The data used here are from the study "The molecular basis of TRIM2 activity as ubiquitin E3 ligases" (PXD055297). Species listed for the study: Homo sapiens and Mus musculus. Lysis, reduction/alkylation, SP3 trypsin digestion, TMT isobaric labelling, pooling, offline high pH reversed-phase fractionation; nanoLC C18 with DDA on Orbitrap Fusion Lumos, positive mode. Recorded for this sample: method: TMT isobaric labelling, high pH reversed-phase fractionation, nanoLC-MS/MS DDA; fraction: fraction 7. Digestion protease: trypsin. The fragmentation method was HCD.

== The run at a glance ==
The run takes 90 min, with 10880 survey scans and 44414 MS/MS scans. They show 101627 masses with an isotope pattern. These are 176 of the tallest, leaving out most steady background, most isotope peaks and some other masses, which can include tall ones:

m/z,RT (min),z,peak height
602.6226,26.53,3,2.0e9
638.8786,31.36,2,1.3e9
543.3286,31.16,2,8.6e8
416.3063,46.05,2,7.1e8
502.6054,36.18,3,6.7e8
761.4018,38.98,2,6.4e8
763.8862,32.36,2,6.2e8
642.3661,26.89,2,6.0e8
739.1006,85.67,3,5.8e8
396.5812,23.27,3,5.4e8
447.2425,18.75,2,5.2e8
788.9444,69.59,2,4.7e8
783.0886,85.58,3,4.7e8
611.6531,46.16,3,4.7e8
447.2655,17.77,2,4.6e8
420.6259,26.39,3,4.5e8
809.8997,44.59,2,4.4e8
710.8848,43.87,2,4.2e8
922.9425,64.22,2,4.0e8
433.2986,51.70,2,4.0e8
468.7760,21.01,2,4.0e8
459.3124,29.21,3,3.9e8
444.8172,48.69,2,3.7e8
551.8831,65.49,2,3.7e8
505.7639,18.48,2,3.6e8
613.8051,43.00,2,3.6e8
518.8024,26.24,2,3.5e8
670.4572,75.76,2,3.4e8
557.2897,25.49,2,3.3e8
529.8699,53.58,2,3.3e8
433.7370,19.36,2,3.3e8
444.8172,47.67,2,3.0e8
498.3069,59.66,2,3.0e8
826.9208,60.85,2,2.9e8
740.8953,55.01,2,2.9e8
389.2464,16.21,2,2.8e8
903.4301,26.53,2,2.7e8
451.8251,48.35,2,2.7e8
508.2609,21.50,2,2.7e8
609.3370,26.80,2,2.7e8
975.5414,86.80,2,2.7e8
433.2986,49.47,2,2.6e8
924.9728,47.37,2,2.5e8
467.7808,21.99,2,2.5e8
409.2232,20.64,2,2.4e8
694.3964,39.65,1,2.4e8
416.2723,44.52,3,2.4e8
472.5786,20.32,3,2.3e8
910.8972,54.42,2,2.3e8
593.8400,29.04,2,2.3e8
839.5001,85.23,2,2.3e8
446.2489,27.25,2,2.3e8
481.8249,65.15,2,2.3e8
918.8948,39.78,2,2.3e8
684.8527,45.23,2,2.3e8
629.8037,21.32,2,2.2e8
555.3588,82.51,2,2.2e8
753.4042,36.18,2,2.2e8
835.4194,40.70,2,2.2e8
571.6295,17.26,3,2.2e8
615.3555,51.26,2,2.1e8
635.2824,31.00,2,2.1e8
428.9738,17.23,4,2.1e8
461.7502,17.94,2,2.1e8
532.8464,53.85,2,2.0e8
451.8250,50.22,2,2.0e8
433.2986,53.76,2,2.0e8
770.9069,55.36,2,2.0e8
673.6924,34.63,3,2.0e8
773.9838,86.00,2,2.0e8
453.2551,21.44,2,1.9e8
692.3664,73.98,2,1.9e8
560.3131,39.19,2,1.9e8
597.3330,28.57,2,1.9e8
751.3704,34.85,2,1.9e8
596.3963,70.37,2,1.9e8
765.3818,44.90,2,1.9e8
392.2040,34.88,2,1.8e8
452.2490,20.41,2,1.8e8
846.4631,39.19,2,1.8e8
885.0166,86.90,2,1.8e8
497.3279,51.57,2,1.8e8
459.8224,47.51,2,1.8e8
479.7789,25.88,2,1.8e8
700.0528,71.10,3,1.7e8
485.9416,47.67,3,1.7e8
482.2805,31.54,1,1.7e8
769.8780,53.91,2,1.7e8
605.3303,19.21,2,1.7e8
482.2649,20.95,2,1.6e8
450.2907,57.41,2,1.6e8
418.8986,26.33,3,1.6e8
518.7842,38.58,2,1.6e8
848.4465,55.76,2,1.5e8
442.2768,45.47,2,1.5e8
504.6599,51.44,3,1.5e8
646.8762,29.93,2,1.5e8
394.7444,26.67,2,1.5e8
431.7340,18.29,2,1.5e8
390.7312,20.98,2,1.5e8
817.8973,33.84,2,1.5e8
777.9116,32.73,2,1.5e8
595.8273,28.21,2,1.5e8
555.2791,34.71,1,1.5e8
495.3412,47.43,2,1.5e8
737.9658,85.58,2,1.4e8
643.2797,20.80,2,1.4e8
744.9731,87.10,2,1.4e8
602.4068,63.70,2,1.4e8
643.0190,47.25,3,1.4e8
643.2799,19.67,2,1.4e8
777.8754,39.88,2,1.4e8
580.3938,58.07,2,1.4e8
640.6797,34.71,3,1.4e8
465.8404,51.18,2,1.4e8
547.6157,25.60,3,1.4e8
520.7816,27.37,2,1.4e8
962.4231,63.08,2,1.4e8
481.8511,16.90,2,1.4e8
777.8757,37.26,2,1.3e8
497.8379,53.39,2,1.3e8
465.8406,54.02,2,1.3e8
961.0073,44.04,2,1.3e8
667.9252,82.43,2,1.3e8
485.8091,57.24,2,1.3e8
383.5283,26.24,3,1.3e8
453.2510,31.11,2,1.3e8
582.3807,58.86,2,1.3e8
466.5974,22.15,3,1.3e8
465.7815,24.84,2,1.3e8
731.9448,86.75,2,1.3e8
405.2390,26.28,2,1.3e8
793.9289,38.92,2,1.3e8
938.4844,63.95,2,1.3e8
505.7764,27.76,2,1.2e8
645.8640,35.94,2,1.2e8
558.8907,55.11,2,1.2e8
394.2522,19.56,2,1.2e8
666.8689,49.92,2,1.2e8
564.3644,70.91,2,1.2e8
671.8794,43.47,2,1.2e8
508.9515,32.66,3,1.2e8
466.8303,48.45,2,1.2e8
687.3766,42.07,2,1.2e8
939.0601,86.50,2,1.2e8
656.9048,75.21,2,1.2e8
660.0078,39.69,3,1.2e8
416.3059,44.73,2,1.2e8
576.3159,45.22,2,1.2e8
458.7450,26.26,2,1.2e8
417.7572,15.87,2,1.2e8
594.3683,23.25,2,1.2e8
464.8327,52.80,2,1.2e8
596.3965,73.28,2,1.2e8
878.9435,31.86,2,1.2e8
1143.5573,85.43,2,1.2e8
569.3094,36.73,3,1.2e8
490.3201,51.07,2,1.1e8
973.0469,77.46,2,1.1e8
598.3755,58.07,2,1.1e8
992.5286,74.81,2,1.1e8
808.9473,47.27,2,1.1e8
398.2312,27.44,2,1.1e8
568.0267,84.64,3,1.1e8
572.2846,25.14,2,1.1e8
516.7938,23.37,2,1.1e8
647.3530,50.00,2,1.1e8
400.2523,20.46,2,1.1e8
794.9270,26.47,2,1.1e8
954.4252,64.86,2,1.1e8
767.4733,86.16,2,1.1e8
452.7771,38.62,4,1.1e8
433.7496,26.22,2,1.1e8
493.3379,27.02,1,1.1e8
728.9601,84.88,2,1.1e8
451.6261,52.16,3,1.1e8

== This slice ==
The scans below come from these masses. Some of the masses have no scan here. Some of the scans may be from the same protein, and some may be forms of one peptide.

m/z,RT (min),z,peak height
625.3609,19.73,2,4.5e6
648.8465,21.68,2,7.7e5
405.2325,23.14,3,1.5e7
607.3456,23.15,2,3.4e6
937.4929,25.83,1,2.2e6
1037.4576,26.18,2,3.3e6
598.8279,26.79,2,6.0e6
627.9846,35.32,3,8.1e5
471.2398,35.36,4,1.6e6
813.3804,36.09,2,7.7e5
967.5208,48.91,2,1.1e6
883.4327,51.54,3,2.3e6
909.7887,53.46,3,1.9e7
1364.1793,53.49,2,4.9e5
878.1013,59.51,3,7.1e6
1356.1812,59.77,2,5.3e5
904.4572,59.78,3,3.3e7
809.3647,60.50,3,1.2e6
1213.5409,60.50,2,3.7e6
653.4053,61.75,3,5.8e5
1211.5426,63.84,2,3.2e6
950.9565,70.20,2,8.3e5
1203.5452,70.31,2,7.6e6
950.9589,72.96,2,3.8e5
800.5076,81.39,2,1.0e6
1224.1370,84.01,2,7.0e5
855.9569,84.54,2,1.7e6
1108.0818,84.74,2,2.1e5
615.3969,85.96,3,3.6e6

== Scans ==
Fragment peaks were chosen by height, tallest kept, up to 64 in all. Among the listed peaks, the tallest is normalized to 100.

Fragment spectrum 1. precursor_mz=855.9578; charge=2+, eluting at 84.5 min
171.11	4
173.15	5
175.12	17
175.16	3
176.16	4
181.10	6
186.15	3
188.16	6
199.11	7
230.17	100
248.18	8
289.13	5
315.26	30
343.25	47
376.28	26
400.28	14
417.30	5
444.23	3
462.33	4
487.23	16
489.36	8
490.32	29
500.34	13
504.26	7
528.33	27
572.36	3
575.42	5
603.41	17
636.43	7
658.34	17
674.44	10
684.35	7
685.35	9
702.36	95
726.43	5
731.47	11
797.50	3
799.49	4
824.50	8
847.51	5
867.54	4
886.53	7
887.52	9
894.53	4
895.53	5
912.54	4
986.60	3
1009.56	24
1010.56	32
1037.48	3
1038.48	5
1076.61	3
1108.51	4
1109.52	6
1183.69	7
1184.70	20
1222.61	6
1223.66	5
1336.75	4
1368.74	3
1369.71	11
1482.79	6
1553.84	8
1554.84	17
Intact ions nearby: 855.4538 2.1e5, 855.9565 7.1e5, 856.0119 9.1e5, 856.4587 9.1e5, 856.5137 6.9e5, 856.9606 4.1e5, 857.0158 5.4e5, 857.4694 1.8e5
Candidate peptides:
1) (tmt)-LFLAGYDPTPTMR | confident
Protein: Vacuolar protein sorting-associated protein 26A (Vps26a, P40336)
Fragment assignments:
ion	m/z
int. PT-CO	171.11
y1	175.12
int. PT-H2O	181.10
int. PT	199.11
cleaved tag	230.17
y2-NH3	289.13
a1	315.26
b1	343.25
a2	462.33
y4-NH3	487.23
b2	490.32
y4	504.26
a3	575.42
b3	603.41
b4	674.44
y6-H2O	684.35
y6	702.36
b5	731.47
b6	894.53
b7	1009.56
y9	1037.48
y10	1108.51
y10 isotope	1109.52

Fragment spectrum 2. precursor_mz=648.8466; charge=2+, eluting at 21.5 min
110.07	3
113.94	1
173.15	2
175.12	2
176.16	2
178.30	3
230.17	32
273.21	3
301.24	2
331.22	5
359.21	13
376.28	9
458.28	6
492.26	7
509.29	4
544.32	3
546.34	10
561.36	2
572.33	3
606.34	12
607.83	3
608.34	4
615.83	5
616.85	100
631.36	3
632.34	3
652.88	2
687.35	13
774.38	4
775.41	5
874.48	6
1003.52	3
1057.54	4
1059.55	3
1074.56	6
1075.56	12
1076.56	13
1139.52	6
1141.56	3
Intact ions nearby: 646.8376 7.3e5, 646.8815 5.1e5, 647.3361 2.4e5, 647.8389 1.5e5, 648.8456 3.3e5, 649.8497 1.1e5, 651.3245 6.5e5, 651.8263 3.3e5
Candidate peptides:
1) (tmt)-EVNDSM(ox)K(tmt) | confident
Protein: Exportin-7 (Xpo7, Q9EPK7)
Fragment assignments:
ion	m/z
cleaved tag	230.17
a1	331.22
b1	359.21
y1	376.28
b2	458.28
a3	544.32
y3-CH4SO	546.34
b3	572.33
parent-CH4SO++	616.85
b4	687.35
b5	774.38
y5-CH4SO	775.41
y6-CH4SO	874.48

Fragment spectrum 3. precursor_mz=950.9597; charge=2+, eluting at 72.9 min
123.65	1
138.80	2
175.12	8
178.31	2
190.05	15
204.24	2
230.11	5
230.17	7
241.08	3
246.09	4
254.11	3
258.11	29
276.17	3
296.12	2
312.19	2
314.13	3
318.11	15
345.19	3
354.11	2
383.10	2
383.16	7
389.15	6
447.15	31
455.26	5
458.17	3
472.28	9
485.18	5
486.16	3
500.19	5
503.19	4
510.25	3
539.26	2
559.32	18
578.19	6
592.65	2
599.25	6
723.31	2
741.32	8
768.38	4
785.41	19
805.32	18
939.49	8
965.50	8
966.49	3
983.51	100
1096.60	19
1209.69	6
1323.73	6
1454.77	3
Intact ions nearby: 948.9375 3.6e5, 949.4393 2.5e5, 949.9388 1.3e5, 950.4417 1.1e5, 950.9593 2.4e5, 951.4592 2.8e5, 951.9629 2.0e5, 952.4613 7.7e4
Candidate peptides:
1) (ac)-M(ox)QEMNLLPTPESPVTR | confident
Protein: 26S proteasome regulatory subunit 6A (Psmc3, O88685)
Fragment assignments:
ion	m/z
y1	175.12
b1	190.05
int. QE-CO	230.11
int. MN	246.09
b2-CH4SO	254.11
int. QE	258.11
y2	276.17
int. PES-H2O	296.12
int. LPT	312.19
int. PES	314.13
b2	318.11
b3-CH4SO	383.16
int. QEM	389.15
b3	447.15
y4-NH3	455.26
y4	472.28
int. QEMN	503.19
int. PESPV	510.25
y5	559.32
b4	578.19
b6-CH4SO	741.32
y7-NH3	768.38
y7	785.41
b6	805.32
y9-H2O	965.50
y9-NH3	966.49
y9	983.51
y10	1096.60
y11	1209.69
y12	1323.73
y13	1454.77

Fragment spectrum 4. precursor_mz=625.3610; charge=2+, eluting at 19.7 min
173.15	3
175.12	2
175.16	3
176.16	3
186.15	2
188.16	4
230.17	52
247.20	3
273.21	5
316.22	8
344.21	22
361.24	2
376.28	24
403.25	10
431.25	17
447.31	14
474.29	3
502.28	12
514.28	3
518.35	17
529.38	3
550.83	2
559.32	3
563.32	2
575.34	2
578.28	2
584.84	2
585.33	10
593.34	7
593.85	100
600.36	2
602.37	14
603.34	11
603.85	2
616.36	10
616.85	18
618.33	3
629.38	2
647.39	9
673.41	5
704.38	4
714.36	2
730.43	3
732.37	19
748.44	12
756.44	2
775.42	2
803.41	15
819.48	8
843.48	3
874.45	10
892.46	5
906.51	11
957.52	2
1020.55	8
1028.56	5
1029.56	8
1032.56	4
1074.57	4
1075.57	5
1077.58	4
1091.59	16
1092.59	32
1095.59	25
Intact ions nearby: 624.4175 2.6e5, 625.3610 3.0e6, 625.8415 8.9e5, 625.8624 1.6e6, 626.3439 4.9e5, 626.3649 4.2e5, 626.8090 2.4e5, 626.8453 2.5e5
Candidate peptides:
1) (tmt)-NSATEAAK(tmt) | confident
Protein: Exosome RNA helicase MTR4 (Mtrex, Q9CZU3)
Fragment assignments:
ion	m/z
cleaved tag	230.17
a1	316.22
b1	344.21
y1	376.28
a2	403.25
b2	431.25
y2	447.31
a3	474.29
b3	502.28
y3	518.35
b4-H2O	585.33
parent-H2O++	616.36
parent-NH3++	616.85
y4-H2O	629.38
y4	647.39
a5	704.38
b5-H2O	714.36
y5-H2O	730.43
b5	732.37
y5	748.44
a6	775.42
b6	803.41
y6	819.48
b7	874.45
y7	906.51

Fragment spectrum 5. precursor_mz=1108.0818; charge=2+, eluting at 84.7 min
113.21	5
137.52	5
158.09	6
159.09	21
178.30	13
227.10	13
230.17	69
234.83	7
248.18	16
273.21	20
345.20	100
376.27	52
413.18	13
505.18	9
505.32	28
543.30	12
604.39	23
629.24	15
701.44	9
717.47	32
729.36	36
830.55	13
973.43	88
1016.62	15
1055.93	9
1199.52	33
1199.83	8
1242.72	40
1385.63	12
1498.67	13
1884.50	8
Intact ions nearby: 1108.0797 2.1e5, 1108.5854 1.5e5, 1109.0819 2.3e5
Candidate peptides:
1) (tmt)-DPTAN(deam)EDPEWILVEK(tmt) | confident
Protein: Reticulocalbin-2 (Rcn2, Q8BP92)
Fragment assignments:
ion	m/z
immonium W	159.09
int. PE	227.10
cleaved tag	230.17
b1	345.20
y1	376.27
int. PEW	413.18
y2	505.32
b3	543.30
y3	604.39
int. PTAN(deam)ED	629.24
y4	717.47
b5	729.36
y5	830.55
b7	973.43
y6	1016.62
b9	1199.52
y8	1242.72
b11	1498.67

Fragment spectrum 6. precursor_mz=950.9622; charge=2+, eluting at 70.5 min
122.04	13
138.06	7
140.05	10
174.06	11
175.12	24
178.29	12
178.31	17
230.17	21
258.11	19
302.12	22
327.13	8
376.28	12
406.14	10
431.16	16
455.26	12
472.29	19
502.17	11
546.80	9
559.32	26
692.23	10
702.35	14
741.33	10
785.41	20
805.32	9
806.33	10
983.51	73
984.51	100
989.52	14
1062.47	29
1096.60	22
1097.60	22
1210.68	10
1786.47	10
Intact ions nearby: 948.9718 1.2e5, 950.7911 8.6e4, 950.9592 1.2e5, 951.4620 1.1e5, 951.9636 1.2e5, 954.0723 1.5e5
Same precursor as scan 3, but 2 min earlier. A modification may sit on another residue here, which would move the fragments between the two sites. The peaks in common include scan 3's b6, y1, y4, y5, y7, y9 and y10.
Candidate peptides:
1) (ac)-MQEM(ox)NLLPTPESPVTR | confident
Protein: 26S proteasome regulatory subunit 6A (Psmc3, O88685)
Fragment assignments:
ion	m/z
b1	174.06
y1	175.12
int. QE	258.11
b2	302.12
b3	431.16
y4-NH3	455.26
y4	472.29
y5	559.32
b5	692.23
y7	785.41
b6	805.32
b6 isotope	806.33
y9	983.51
y10	1096.60
y10 isotope	1097.60

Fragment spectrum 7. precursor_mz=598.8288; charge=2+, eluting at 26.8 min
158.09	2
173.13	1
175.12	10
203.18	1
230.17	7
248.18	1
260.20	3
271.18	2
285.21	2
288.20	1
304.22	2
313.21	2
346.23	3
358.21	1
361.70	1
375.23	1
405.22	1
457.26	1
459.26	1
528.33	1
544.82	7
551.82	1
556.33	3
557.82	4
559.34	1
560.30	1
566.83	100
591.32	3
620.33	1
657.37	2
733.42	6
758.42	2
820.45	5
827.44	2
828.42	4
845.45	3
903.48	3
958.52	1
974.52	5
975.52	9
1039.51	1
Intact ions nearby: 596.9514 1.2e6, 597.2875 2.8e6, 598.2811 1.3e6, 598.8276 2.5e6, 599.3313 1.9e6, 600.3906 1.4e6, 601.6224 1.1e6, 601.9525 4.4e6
Candidate peptides: unidentified

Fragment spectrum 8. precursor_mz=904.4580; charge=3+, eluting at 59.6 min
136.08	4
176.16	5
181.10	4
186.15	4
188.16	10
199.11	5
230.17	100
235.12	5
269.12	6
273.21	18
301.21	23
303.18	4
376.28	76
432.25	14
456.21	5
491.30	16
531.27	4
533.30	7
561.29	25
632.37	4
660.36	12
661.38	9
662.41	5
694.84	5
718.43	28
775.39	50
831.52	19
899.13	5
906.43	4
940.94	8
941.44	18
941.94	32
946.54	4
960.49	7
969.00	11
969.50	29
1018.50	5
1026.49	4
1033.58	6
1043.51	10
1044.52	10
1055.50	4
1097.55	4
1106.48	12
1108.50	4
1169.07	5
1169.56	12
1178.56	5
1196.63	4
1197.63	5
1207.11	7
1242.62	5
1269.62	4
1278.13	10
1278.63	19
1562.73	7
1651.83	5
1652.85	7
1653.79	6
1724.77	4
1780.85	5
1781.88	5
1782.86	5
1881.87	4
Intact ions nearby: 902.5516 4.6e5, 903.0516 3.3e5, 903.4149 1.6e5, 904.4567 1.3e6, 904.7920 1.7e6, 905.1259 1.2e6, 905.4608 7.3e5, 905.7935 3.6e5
Candidate peptides:
1) (tmt)-AMEVDERPTEQYSDIGGLDK(tmt) | confident
Protein: 26S proteasome regulatory subunit 6A (Psmc3, O88685)
Fragment assignments:
ion	m/z
immonium Y	136.08
int. PT-H2O	181.10
int. PT	199.11
cleaved tag	230.17
a1	273.21
b1	301.21
y1	376.28
b2	432.25
int. PTEQ	456.21
y2	491.30
a3	533.30
b3	561.29
a4	632.37
b4	660.36
y5	718.43
b5	775.39
y6	831.52
b14++	940.94
y7	946.54
y15-NH3++	960.49
y15++	969.00
y8	1033.58
b7-NH3	1043.51
b7-NH3 isotope	1044.52
y9	1196.63
y9 isotope	1197.63
y13	1651.83

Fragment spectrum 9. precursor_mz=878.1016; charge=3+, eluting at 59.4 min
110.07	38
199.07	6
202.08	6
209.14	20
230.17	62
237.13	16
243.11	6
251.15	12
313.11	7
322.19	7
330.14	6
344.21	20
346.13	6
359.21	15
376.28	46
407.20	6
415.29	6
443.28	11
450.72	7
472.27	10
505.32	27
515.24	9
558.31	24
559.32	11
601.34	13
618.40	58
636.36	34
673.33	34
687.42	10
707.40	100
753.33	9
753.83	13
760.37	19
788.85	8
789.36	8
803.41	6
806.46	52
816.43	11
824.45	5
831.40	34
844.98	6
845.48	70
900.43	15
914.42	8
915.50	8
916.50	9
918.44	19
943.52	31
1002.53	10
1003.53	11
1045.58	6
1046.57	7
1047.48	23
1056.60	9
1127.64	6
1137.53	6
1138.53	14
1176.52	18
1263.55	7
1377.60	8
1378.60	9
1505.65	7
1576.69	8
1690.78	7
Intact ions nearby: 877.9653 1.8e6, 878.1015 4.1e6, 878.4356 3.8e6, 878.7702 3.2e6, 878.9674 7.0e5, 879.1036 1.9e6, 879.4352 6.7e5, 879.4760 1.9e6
Candidate peptides:
1) (tmt)-NVDDSASEESNQALHVAMEK(tmt) | confident
Protein: Golgin subfamily A member 2 (Golga2, Q921M4)
Fragment assignments:
ion	m/z
immonium H	110.07
int. SN	202.08
int. HV-CO	209.14
cleaved tag	230.17
int. HV	237.13
int. NQ	243.11
int. LH	251.15
int. ALH	322.19
int. SNQ	330.14
b1	344.21
int. SEE	346.13
y1	376.28
a2	415.29
b2	443.28
y2	505.32
b3	558.31
y3	636.36
b4	673.33
y4	707.40
b5	760.37
a6	803.41
y5	806.46
b6	831.40
b7-H2O	900.43
b7	918.44
y6	943.52
b8	1047.48
y7	1056.60
y8	1127.64
b9	1176.52
b10	1263.55
b11	1377.60
b11 isotope	1378.60
b12	1505.65
b13	1576.69

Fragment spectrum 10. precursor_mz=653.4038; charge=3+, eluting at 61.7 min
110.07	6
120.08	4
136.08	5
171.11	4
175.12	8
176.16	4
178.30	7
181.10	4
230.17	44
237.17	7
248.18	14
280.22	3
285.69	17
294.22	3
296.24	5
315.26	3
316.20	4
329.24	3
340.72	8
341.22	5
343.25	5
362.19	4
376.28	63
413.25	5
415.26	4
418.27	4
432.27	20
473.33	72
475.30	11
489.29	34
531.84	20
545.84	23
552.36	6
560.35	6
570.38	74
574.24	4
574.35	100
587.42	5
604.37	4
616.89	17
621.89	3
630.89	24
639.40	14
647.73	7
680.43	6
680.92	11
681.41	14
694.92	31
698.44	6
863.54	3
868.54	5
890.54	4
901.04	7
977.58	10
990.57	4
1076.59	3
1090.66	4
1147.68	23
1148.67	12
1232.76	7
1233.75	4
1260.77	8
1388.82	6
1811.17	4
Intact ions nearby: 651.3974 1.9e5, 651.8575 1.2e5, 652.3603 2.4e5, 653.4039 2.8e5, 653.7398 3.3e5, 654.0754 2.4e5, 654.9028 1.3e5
Candidate peptides:
1) (tmt)-K(tmt)FENLGIQPPK(tmt) | confident
Protein: 26S proteasome regulatory subunit 6A (Psmc3, O88685)
Fragment assignments:
ion	m/z
immonium F	120.08
int. LG	171.11
cleaved tag	230.17
y2++	237.17
y3++	285.69
b1++	294.22
y1	376.28
b3++	432.27
y2	473.33
b4++	489.29
b5++	545.84
y3	570.38
b6++	574.35
b1	587.42
b7++	630.89
parent-NH3+++	647.73
y4-H2O	680.43
y4-NH3	681.41
b8++	694.92
y4	698.44
b3	863.54
y6	868.54
b4	977.58
b5	1090.66
b6	1147.68
b7	1260.77
b8	1388.82

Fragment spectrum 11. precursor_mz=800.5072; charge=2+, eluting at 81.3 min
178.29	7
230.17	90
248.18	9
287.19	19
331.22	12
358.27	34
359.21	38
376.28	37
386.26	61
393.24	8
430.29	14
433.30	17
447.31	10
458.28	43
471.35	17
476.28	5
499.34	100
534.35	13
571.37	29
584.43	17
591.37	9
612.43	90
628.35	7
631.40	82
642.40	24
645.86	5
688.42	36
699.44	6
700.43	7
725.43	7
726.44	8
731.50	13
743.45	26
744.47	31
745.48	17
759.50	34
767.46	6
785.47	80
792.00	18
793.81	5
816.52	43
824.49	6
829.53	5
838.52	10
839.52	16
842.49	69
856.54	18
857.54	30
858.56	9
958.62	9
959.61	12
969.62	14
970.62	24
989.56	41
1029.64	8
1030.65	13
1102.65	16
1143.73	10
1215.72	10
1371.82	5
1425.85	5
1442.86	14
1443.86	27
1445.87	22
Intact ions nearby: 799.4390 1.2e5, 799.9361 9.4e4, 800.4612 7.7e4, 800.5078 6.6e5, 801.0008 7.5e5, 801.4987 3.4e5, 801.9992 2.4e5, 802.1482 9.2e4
Candidate peptides:
1) (tmt)-EVIATLLPSAK(tmt) | confident
Protein: Motile sperm domain-containing protein 1 (Mospd1, Q8VEL0)
Fragment assignments:
ion	m/z
cleaved tag	230.17
a1	331.22
y1-H2O	358.27
b1	359.21
y1	376.28
a2	430.29
y2	447.31
b2	458.28
y3	534.35
b3	571.37
y4	631.40
b4	642.40
b5-H2O	725.43
b5	743.45
parent-NH3++	792.00
b6-H2O	838.52
b6	856.54
y7	958.62
b7	969.62
y8	1029.64
Likely interfering peptide: (tmt)-GVLLFGPPGTGK(tmt) (2+, m/z 801.00): b2 386.26, y2 433.30, b3 499.34, y4 591.37, b4 612.43, y5 688.42, b5 759.50, y6 785.47, b6 816.52, y7 842.49, y8 989.56, y9 1102.65, y10 1215.72

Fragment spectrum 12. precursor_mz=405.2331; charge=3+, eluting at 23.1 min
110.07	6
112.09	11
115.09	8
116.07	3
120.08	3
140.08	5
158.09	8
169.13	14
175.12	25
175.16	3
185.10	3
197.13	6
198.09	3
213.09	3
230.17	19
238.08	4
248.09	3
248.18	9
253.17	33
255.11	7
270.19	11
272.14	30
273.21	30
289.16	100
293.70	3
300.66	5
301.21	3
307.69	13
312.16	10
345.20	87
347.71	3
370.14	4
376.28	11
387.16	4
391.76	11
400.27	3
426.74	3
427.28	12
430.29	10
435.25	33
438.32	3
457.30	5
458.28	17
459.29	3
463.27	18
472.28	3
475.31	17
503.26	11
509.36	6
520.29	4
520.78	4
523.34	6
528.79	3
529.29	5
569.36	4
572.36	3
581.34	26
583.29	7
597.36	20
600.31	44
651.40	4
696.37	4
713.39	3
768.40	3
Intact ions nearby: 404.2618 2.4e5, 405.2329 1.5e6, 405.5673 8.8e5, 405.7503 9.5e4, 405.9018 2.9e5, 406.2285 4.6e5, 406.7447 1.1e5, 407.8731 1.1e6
Candidate peptides:
1) (tmt)-DLRPVDNR | confident
Protein: Exosome RNA helicase MTR4 (Mtrex, Q9CZU3)
Fragment assignments:
ion	m/z
immonium R-NH3	112.09
y1-NH3	158.09
int. PV-CO	169.13
y1	175.12
int. PV	197.13
cleaved tag	230.17
int. LR	270.19
y2-NH3	272.14
y2	289.16
y5++	300.66
b3++	307.69
int. PVD	312.16
b1	345.20
b4-NH3++	347.71
y3-NH3	387.16
y7-NH3++	426.74
a2	430.29
y7++	435.25
b2	458.28
b6++	463.27
y4	503.26
b7++	520.29
y5-NH3	583.29
b3-NH3	597.36
y5	600.31

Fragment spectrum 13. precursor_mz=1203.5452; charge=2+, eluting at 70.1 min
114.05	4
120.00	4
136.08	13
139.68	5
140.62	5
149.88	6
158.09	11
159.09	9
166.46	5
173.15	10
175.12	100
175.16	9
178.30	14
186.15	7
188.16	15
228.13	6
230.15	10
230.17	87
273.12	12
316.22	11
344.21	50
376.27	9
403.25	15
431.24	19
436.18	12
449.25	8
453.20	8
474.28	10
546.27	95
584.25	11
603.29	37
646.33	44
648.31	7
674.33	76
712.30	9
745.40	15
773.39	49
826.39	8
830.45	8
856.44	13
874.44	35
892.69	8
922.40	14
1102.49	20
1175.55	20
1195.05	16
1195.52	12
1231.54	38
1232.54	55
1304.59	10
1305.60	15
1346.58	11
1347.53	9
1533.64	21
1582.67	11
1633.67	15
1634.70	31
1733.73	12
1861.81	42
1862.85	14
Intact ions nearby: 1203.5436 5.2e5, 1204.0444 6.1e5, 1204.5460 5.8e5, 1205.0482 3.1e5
Candidate peptides:
1) (tmt)-NSDGAVTWDEYNIQMYDR | confident
Protein: Reticulocalbin-2 (Rcn2, Q8BP92)
Fragment assignments:
ion	m/z
immonium Y	136.08
y1-NH3	158.09
immonium W	159.09
y1	175.12
int. NI	228.13
cleaved tag	230.17
y2-NH3	273.12
a1	316.22
b1	344.21
a2	403.25
b2	431.24
y3-NH3	436.18
y3	453.20
b3	546.27
y4	584.25
b4	603.29
a5	646.33
b5	674.33
y5	712.30
a6	745.40
b6	773.39
b7-H2O	856.44
b7	874.44
y7-NH3	922.40
y8	1102.49
b9	1175.55
parent-NH3++	1195.05
y9	1231.54
y9 isotope	1232.54
b10	1304.59
b10 isotope	1305.60
y10	1346.58
y12	1633.67

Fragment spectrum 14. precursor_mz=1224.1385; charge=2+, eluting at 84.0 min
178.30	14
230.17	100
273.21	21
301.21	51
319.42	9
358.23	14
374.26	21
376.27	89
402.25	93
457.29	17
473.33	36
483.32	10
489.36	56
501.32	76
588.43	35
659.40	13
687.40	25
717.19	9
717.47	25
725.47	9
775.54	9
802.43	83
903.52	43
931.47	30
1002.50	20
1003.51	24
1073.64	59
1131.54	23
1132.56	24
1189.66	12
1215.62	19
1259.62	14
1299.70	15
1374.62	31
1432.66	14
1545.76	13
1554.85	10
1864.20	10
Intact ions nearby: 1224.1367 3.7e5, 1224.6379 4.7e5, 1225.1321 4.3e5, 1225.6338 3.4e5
Candidate peptides:
1) (tmt)-ATVWDEAEQDGIGEEVLK(tmt) | confident
Protein: 26S proteasome regulatory subunit 6A (Psmc3, O88685)
Fragment assignments:
ion	m/z
cleaved tag	230.17
a1	273.21
b1	301.21
a2	374.26
y1	376.27
b2	402.25
a3	473.33
b3-H2O	483.32
y2	489.36
b3	501.32
y3	588.43
a4	659.40
b4	687.40
y4	717.47
b5	802.43
y6	903.52
b6	931.47
b7	1002.50
y8	1073.64
b8	1131.54
parent-NH3++	1215.62
y10-NH3	1299.70
b10	1374.62

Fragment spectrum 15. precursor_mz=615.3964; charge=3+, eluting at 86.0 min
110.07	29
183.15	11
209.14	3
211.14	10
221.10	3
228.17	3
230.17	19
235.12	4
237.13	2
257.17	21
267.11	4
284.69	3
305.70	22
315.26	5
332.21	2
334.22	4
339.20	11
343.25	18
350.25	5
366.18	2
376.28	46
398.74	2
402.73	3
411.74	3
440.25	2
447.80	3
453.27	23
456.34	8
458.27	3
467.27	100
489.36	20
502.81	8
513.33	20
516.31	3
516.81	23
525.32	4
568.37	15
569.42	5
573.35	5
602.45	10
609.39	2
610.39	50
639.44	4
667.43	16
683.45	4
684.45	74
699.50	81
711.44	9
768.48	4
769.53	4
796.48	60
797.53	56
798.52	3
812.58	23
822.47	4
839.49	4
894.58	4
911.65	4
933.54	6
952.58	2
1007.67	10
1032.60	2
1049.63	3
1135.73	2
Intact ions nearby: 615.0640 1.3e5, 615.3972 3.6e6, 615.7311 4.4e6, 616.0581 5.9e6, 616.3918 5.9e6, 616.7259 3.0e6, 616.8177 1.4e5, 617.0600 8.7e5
Candidate peptides:
1) (tmt)-LPQVEHVLPLLK(tmt) | confident
Protein: Exosome RNA helicase MTR4 (Mtrex, Q9CZU3)
Fragment assignments:
ion	m/z
immonium H	110.07
int. LP-CO	183.15
int. HV-CO	209.14
int. LP	211.14
cleaved tag	230.17
int. HV	237.13
int. EH	267.11
a1	315.26
b1	343.25
y4++	350.25
int. VEH	366.18
y1	376.28
b6-H2O++	458.27
b6++	467.27
y2	489.36
b7++	516.81
b3	568.37
b8++	573.35
y3	602.45
a4	639.44
b4	667.43
y4	699.50
a5	768.48
b5	796.48
y5	812.58
y6	911.65
b6	933.54
b7	1032.60
Likely interfering peptide: (tmt)-LLLDIPLQTPHK(tmt) (3+, m/z 616.06): b2 456.34, y2 513.33, b3 569.42, y3 610.39, b4 684.45, y4 711.44, y5 839.49, b6 894.58, y6 952.58, b7 1007.67, y7 1049.63, b8 1135.73

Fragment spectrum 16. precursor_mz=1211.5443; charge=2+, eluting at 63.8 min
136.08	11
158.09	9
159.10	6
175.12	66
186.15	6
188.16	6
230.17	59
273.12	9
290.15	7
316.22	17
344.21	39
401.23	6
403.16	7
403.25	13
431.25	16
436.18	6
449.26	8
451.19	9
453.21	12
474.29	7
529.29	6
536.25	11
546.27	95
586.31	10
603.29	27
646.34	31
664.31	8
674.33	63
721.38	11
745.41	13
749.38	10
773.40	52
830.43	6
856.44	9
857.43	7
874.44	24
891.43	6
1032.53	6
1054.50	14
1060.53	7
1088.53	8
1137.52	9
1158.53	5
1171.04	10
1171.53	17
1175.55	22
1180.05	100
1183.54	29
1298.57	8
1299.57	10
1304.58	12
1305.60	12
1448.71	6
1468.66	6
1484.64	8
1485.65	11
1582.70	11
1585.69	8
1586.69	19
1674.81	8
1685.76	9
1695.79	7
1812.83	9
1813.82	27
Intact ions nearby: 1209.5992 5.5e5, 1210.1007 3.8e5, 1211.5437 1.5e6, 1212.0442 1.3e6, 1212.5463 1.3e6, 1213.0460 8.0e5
Relative to scan 13, the neutral mass is about 16.00 Da heavier. The peaks in common include that scan's b3, b4, b5, b6, b7, b9, y1 and y3.
Candidate peptides:
1) (tmt)-NSDGAVTWDEYNIQM(ox)YDR | confident
Protein: Reticulocalbin-2 (Rcn2, Q8BP92)
Fragment assignments:
ion	m/z
immonium Y	136.08
y1-NH3	158.09
y1	175.12
cleaved tag	230.17
y2-NH3	273.12
y2	290.15
a1	316.22
b1	344.21
int. TWD	403.16
a2	403.25
b2	431.25
y3-NH3	436.18
y3	453.21
y4-CH4SO	536.25
b3	546.27
b4	603.29
a5	646.34
y5-CH4SO	664.31
b5	674.33
a6	745.41
b6	773.40
b7-H2O	856.44
b7	874.44
y7-CH4SO	891.43
a8	1032.53
y8-CH4SO	1054.50
b8	1060.53
b9-NH3	1158.53
b9	1175.55
y9-CH4SO	1183.54
y10-CH4SO	1298.57
y10-CH4SO isotope	1299.57
y11-CH4SO	1484.64
y11-CH4SO isotope	1485.65
y12-CH4SO	1585.69
y15-CH4SO	1812.83

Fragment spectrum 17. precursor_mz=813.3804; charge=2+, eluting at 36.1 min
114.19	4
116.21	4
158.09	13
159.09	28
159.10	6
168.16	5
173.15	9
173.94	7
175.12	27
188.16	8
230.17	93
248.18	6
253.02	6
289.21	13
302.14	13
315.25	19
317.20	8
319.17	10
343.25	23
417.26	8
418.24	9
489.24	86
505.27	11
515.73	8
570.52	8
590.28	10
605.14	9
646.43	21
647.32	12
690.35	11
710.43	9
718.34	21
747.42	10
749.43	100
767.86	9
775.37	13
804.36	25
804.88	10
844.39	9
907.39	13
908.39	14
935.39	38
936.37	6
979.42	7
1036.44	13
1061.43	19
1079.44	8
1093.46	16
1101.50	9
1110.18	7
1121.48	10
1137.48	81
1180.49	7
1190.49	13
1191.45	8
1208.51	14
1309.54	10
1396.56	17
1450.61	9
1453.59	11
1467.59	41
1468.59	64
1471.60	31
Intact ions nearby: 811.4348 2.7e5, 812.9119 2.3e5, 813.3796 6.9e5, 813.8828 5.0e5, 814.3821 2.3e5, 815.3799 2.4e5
Candidate peptides:
1) (tmt)-SGDTGAGC(cam)WSVSGR | confident
Protein: Tripeptidyl-peptidase 1 (Tpp1, O89023)
Fragment assignments:
ion	m/z
y1-NH3	158.09
immonium W	159.09
y1	175.12
cleaved tag	230.17
a1	289.21
y3-NH3	302.14
b1	317.20
y3	319.17
y4	418.24
b3	489.24
y5	505.27
b5	647.32
a6	690.35
b6	718.34
b7	775.37
parent-H2O++	804.36
y8	908.39
b8	935.39
y9	979.42
y10	1036.44
b9	1121.48
y11	1137.48
b10-H2O	1190.49
b10	1208.51
y13	1309.54

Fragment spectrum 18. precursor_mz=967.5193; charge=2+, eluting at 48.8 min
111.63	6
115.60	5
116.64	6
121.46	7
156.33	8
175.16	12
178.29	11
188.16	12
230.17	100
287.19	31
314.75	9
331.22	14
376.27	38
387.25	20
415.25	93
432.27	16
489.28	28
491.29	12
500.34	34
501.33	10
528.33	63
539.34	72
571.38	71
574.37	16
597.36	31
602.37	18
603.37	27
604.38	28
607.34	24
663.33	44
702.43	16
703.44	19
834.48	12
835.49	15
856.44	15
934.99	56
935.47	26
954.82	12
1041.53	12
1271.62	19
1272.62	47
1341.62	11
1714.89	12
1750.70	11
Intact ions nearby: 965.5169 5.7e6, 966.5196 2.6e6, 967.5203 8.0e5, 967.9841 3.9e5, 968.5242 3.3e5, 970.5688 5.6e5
Candidate peptides: none found

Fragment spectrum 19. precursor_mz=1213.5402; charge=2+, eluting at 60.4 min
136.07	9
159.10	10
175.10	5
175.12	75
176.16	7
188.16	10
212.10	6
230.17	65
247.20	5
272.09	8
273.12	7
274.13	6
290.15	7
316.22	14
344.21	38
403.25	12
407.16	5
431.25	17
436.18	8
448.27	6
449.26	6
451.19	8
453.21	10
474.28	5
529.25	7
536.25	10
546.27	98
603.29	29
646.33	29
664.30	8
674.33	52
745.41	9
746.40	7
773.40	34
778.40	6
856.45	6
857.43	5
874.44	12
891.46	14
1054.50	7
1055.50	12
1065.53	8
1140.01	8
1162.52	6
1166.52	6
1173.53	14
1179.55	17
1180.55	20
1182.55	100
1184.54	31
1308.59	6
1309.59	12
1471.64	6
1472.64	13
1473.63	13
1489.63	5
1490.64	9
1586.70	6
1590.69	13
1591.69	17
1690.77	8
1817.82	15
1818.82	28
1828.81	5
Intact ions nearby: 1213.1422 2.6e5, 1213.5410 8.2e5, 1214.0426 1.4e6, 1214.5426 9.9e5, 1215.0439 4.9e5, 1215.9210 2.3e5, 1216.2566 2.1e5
Relative to scan 16, this peptide measures about 3.99 Da heavier. Recurring here: scan 16's b3, b4, b5, b6, b7, y1, y2 and y3. Shifted by that mass: that scan's b9 to 1179.55.
Candidate peptides:
1) (tmt)-NSDGAVTW(kyn)DEYNIQM(ox)YDR | probable
Protein: Reticulocalbin-2 (Rcn2, Q8BP92)
Fragment assignments:
ion	m/z
immonium Y	136.07
y1	175.12
cleaved tag	230.17
y2-NH3	273.12
y2	290.15
a1	316.22
b1	344.21
a2	403.25
int. TW(kyn)D	407.16
b2	431.25
y3-NH3	436.18
y3	453.21
b3-NH3	529.25
y4-CH4SO	536.25
b3	546.27
b4	603.29
a5	646.33
y5-CH4SO	664.30
b5	674.33
a6	745.41
b6	773.40
b7-NH3	857.43
b7	874.44
y8-CH4SO	1054.50
b9-NH3	1162.52
b9	1179.55
b9 isotope	1180.55
b10	1308.59
b11	1471.64

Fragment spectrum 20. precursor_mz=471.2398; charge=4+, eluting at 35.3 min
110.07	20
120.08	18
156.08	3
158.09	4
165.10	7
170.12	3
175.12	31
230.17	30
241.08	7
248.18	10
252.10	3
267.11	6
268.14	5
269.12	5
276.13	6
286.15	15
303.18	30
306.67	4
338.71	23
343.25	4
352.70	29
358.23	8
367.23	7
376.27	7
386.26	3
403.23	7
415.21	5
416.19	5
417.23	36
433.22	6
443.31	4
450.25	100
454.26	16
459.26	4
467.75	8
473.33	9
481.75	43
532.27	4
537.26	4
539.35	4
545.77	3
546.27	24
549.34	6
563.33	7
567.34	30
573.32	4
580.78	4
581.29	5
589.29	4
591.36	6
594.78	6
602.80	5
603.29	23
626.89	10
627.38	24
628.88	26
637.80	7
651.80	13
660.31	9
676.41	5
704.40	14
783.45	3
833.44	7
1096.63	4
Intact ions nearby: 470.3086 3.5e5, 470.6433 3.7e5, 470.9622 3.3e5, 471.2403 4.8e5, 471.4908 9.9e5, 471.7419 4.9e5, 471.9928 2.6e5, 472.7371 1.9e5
Candidate peptides:
1) (tmt)-HSLHEEENNIFQR | confident
Protein: 5-cytosine rRNA methyltransferase NSUN4 (Nsun4, Q9CZ57)
Fragment assignments:
ion	m/z
immonium H	110.07
immonium F	120.08
y1-NH3	158.09
y1	175.12
cleaved tag	230.17
int. HE	267.11
int. FQ	276.13
y2-NH3	286.15
y2	303.18
b4++	352.70
b1	367.23
b5++	417.23
y3-NH3	433.22
y3	450.25
b2	454.26
b6++	481.75
b7-H2O++	537.26
a3	539.35
b7++	546.27
b3-H2O	549.34
y4	563.33
b3	567.34
b8-NH3++	594.78
b8++	603.29
b9-NH3++	651.80
b9++	660.31
a4	676.41
b4	704.40
b5	833.44

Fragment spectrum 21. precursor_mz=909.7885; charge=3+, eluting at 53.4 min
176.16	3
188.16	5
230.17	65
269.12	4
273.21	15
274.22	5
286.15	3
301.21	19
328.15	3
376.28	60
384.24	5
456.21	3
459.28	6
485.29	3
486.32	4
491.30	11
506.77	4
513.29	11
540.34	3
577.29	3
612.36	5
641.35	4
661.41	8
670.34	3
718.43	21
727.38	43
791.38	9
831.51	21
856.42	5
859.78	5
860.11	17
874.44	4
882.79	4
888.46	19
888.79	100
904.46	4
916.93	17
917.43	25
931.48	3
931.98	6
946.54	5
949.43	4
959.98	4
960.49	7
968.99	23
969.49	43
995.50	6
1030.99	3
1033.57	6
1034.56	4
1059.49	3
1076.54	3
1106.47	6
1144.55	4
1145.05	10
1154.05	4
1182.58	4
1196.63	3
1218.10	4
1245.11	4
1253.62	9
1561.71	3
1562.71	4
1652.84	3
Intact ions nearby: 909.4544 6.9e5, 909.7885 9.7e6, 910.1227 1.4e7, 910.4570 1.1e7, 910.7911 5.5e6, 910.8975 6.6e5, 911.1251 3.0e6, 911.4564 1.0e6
Against scan 8, the neutral mass is about 15.99 Da heavier. Shared peaks include scan 8's y1, y2, y5, y6, y7, y8, y9 and y15++. Shifted by that mass: scan 8's b3 to 577.29, b5 to 791.38.
Candidate peptides:
1) (tmt)-AM(ox)EVDERPTEQYSDIGGLDK(tmt) | confident
Protein: 26S proteasome regulatory subunit 6A (Psmc3, O88685)
Fragment assignments:
ion	m/z
cleaved tag	230.17
a1	273.21
b1	301.21
int. PTE	328.15
y1	376.28
b2-CH4SO	384.24
int. PTEQ	456.21
y2	491.30
b3-CH4SO	513.29
b3	577.29
b4-CH4SO	612.36
y4	661.41
y5	718.43
b5-CH4SO	727.38
b5	791.38
y6	831.51
b6-CH4SO	856.42
parent-CH4SO+++	888.46
y7	946.54
y15-H2O++	959.98
y15-NH3++	960.49
y15++	968.99
y15++ isotope	969.49
y8	1033.57
b7-NH3	1059.49
y9	1196.63

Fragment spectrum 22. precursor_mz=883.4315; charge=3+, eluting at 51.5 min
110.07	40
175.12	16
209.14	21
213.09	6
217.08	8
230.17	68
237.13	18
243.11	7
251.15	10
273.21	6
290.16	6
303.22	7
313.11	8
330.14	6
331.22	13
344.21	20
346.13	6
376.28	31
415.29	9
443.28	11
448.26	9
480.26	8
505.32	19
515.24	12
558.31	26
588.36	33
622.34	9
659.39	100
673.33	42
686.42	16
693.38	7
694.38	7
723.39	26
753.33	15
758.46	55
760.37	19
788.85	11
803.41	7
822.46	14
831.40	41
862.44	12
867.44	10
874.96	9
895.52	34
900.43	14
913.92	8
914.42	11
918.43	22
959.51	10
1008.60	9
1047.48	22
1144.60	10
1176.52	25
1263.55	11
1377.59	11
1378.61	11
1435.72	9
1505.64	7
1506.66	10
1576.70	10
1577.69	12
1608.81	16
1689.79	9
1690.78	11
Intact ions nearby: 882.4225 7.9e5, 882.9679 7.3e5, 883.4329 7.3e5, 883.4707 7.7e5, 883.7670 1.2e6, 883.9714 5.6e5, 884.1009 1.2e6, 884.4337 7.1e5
Relative to scan 9, this peptide measures about 15.99 Da heavier. Recurring here: that scan's b8, b9, b10, b11, b12, b13, y1 and y2. Moved by the same mass: scan 9's y4 to 723.39, y5 to 822.46, y6 to 959.51.
Candidate peptides:
1) (tmt)-NVDDSASEESNQALHVAM(ox)EK(tmt) | confident
Protein: Golgin subfamily A member 2 (Golga2, Q921M4)
Fragment assignments:
ion	m/z
immonium H	110.07
int. HV-CO	209.14
int. SE	217.08
cleaved tag	230.17
int. HV	237.13
int. NQ	243.11
int. LH	251.15
int. SNQ	330.14
b1	344.21
int. SEE	346.13
y1	376.28
a2	415.29
b2	443.28
y6-CH4SO++	448.26
y6++	480.26
y2	505.32
b3	558.31
y3-CH4SO	588.36
y4-CH4SO	659.39
b4	673.33
y10++	693.38
y4	723.39
y5-CH4SO	758.46
b5	760.37
a6	803.41
y5	822.46
b6	831.40
y6-CH4SO	895.52
b7-H2O	900.43
b15++	913.92
b15++ isotope	914.42
b7	918.43
y6	959.51
y7-CH4SO	1008.60
b8	1047.48
b9	1176.52
b10	1263.55
b11	1377.59
b11 isotope	1378.61
b12	1505.64
b13	1576.70
b14	1689.79
b14 isotope	1690.78

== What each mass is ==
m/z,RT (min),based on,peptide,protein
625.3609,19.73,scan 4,(tmt)-NSATEAAK(tmt),Mtrex
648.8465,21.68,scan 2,(tmt)-EVNDSM(ox)K(tmt),Xpo7
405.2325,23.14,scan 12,(tmt)-DLRPVDNR,Mtrex
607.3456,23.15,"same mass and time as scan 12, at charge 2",(tmt)-DLRPVDNR,Mtrex
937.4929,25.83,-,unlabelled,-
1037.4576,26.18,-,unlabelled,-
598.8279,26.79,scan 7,unlabelled,-
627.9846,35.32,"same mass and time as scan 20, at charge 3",(tmt)-HSLHEEENNIFQR,Nsun4
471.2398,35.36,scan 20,(tmt)-HSLHEEENNIFQR,Nsun4
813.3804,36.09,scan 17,(tmt)-SGDTGAGC(cam)WSVSGR,Tpp1
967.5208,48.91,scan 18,unlabelled,-
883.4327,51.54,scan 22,(tmt)-NVDDSASEESNQALHVAM(ox)EK(tmt),Golga2
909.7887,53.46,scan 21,(tmt)-AM(ox)EVDERPTEQYSDIGGLDK(tmt),Psmc3
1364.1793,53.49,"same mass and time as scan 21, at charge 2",(tmt)-AM(ox)EVDERPTEQYSDIGGLDK(tmt),Psmc3
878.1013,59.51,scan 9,(tmt)-NVDDSASEESNQALHVAMEK(tmt),Golga2
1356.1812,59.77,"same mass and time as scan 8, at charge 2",(tmt)-AMEVDERPTEQYSDIGGLDK(tmt),Psmc3
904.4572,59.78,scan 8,(tmt)-AMEVDERPTEQYSDIGGLDK(tmt),Psmc3
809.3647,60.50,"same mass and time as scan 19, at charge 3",(tmt)-NSDGAVTW(kyn)DEYNIQM(ox)YDR,Rcn2
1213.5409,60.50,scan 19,(tmt)-NSDGAVTW(kyn)DEYNIQM(ox)YDR,Rcn2
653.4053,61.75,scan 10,(tmt)-K(tmt)FENLGIQPPK(tmt),Psmc3
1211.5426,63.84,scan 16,(tmt)-NSDGAVTWDEYNIQM(ox)YDR,Rcn2
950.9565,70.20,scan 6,(ac)-MQEM(ox)NLLPTPESPVTR,Psmc3
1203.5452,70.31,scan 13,(tmt)-NSDGAVTWDEYNIQMYDR,Rcn2
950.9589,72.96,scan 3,(ac)-M(ox)QEMNLLPTPESPVTR,Psmc3
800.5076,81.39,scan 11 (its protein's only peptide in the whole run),(tmt)-EVIATLLPSAK(tmt),Mospd1 (rests on one peptide)
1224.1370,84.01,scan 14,(tmt)-ATVWDEAEQDGIGEEVLK(tmt),Psmc3
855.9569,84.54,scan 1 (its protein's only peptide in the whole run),(tmt)-LFLAGYDPTPTMR,Vps26a (rests on one peptide)
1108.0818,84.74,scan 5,(tmt)-DPTAN(deam)EDPEWILVEK(tmt),Rcn2
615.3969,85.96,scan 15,(tmt)-LPQVEHVLPLLK(tmt),Mtrex

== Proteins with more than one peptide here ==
- Scans 3, 6, 8, 10, 14 and 21: 4 peptides of 26S proteasome regulatory subunit 6A (Psmc3, O88685). These scans cover residues 1-16, 21-38, 177-196 and 214-224 of its 442 residues.
- Scans 4, 12 and 15: 3 peptides of Exosome RNA helicase MTR4 (Mtrex, Q9CZU3). These scans cover residues 436-447, 707-714 and 747-754 of its 1040 residues.
- Scans 5, 13, 16 and 19: 2 peptides of Reticulocalbin-2 (Rcn2, Q8BP92). These scans cover residues 115-132 and 221-235 of its 320 residues.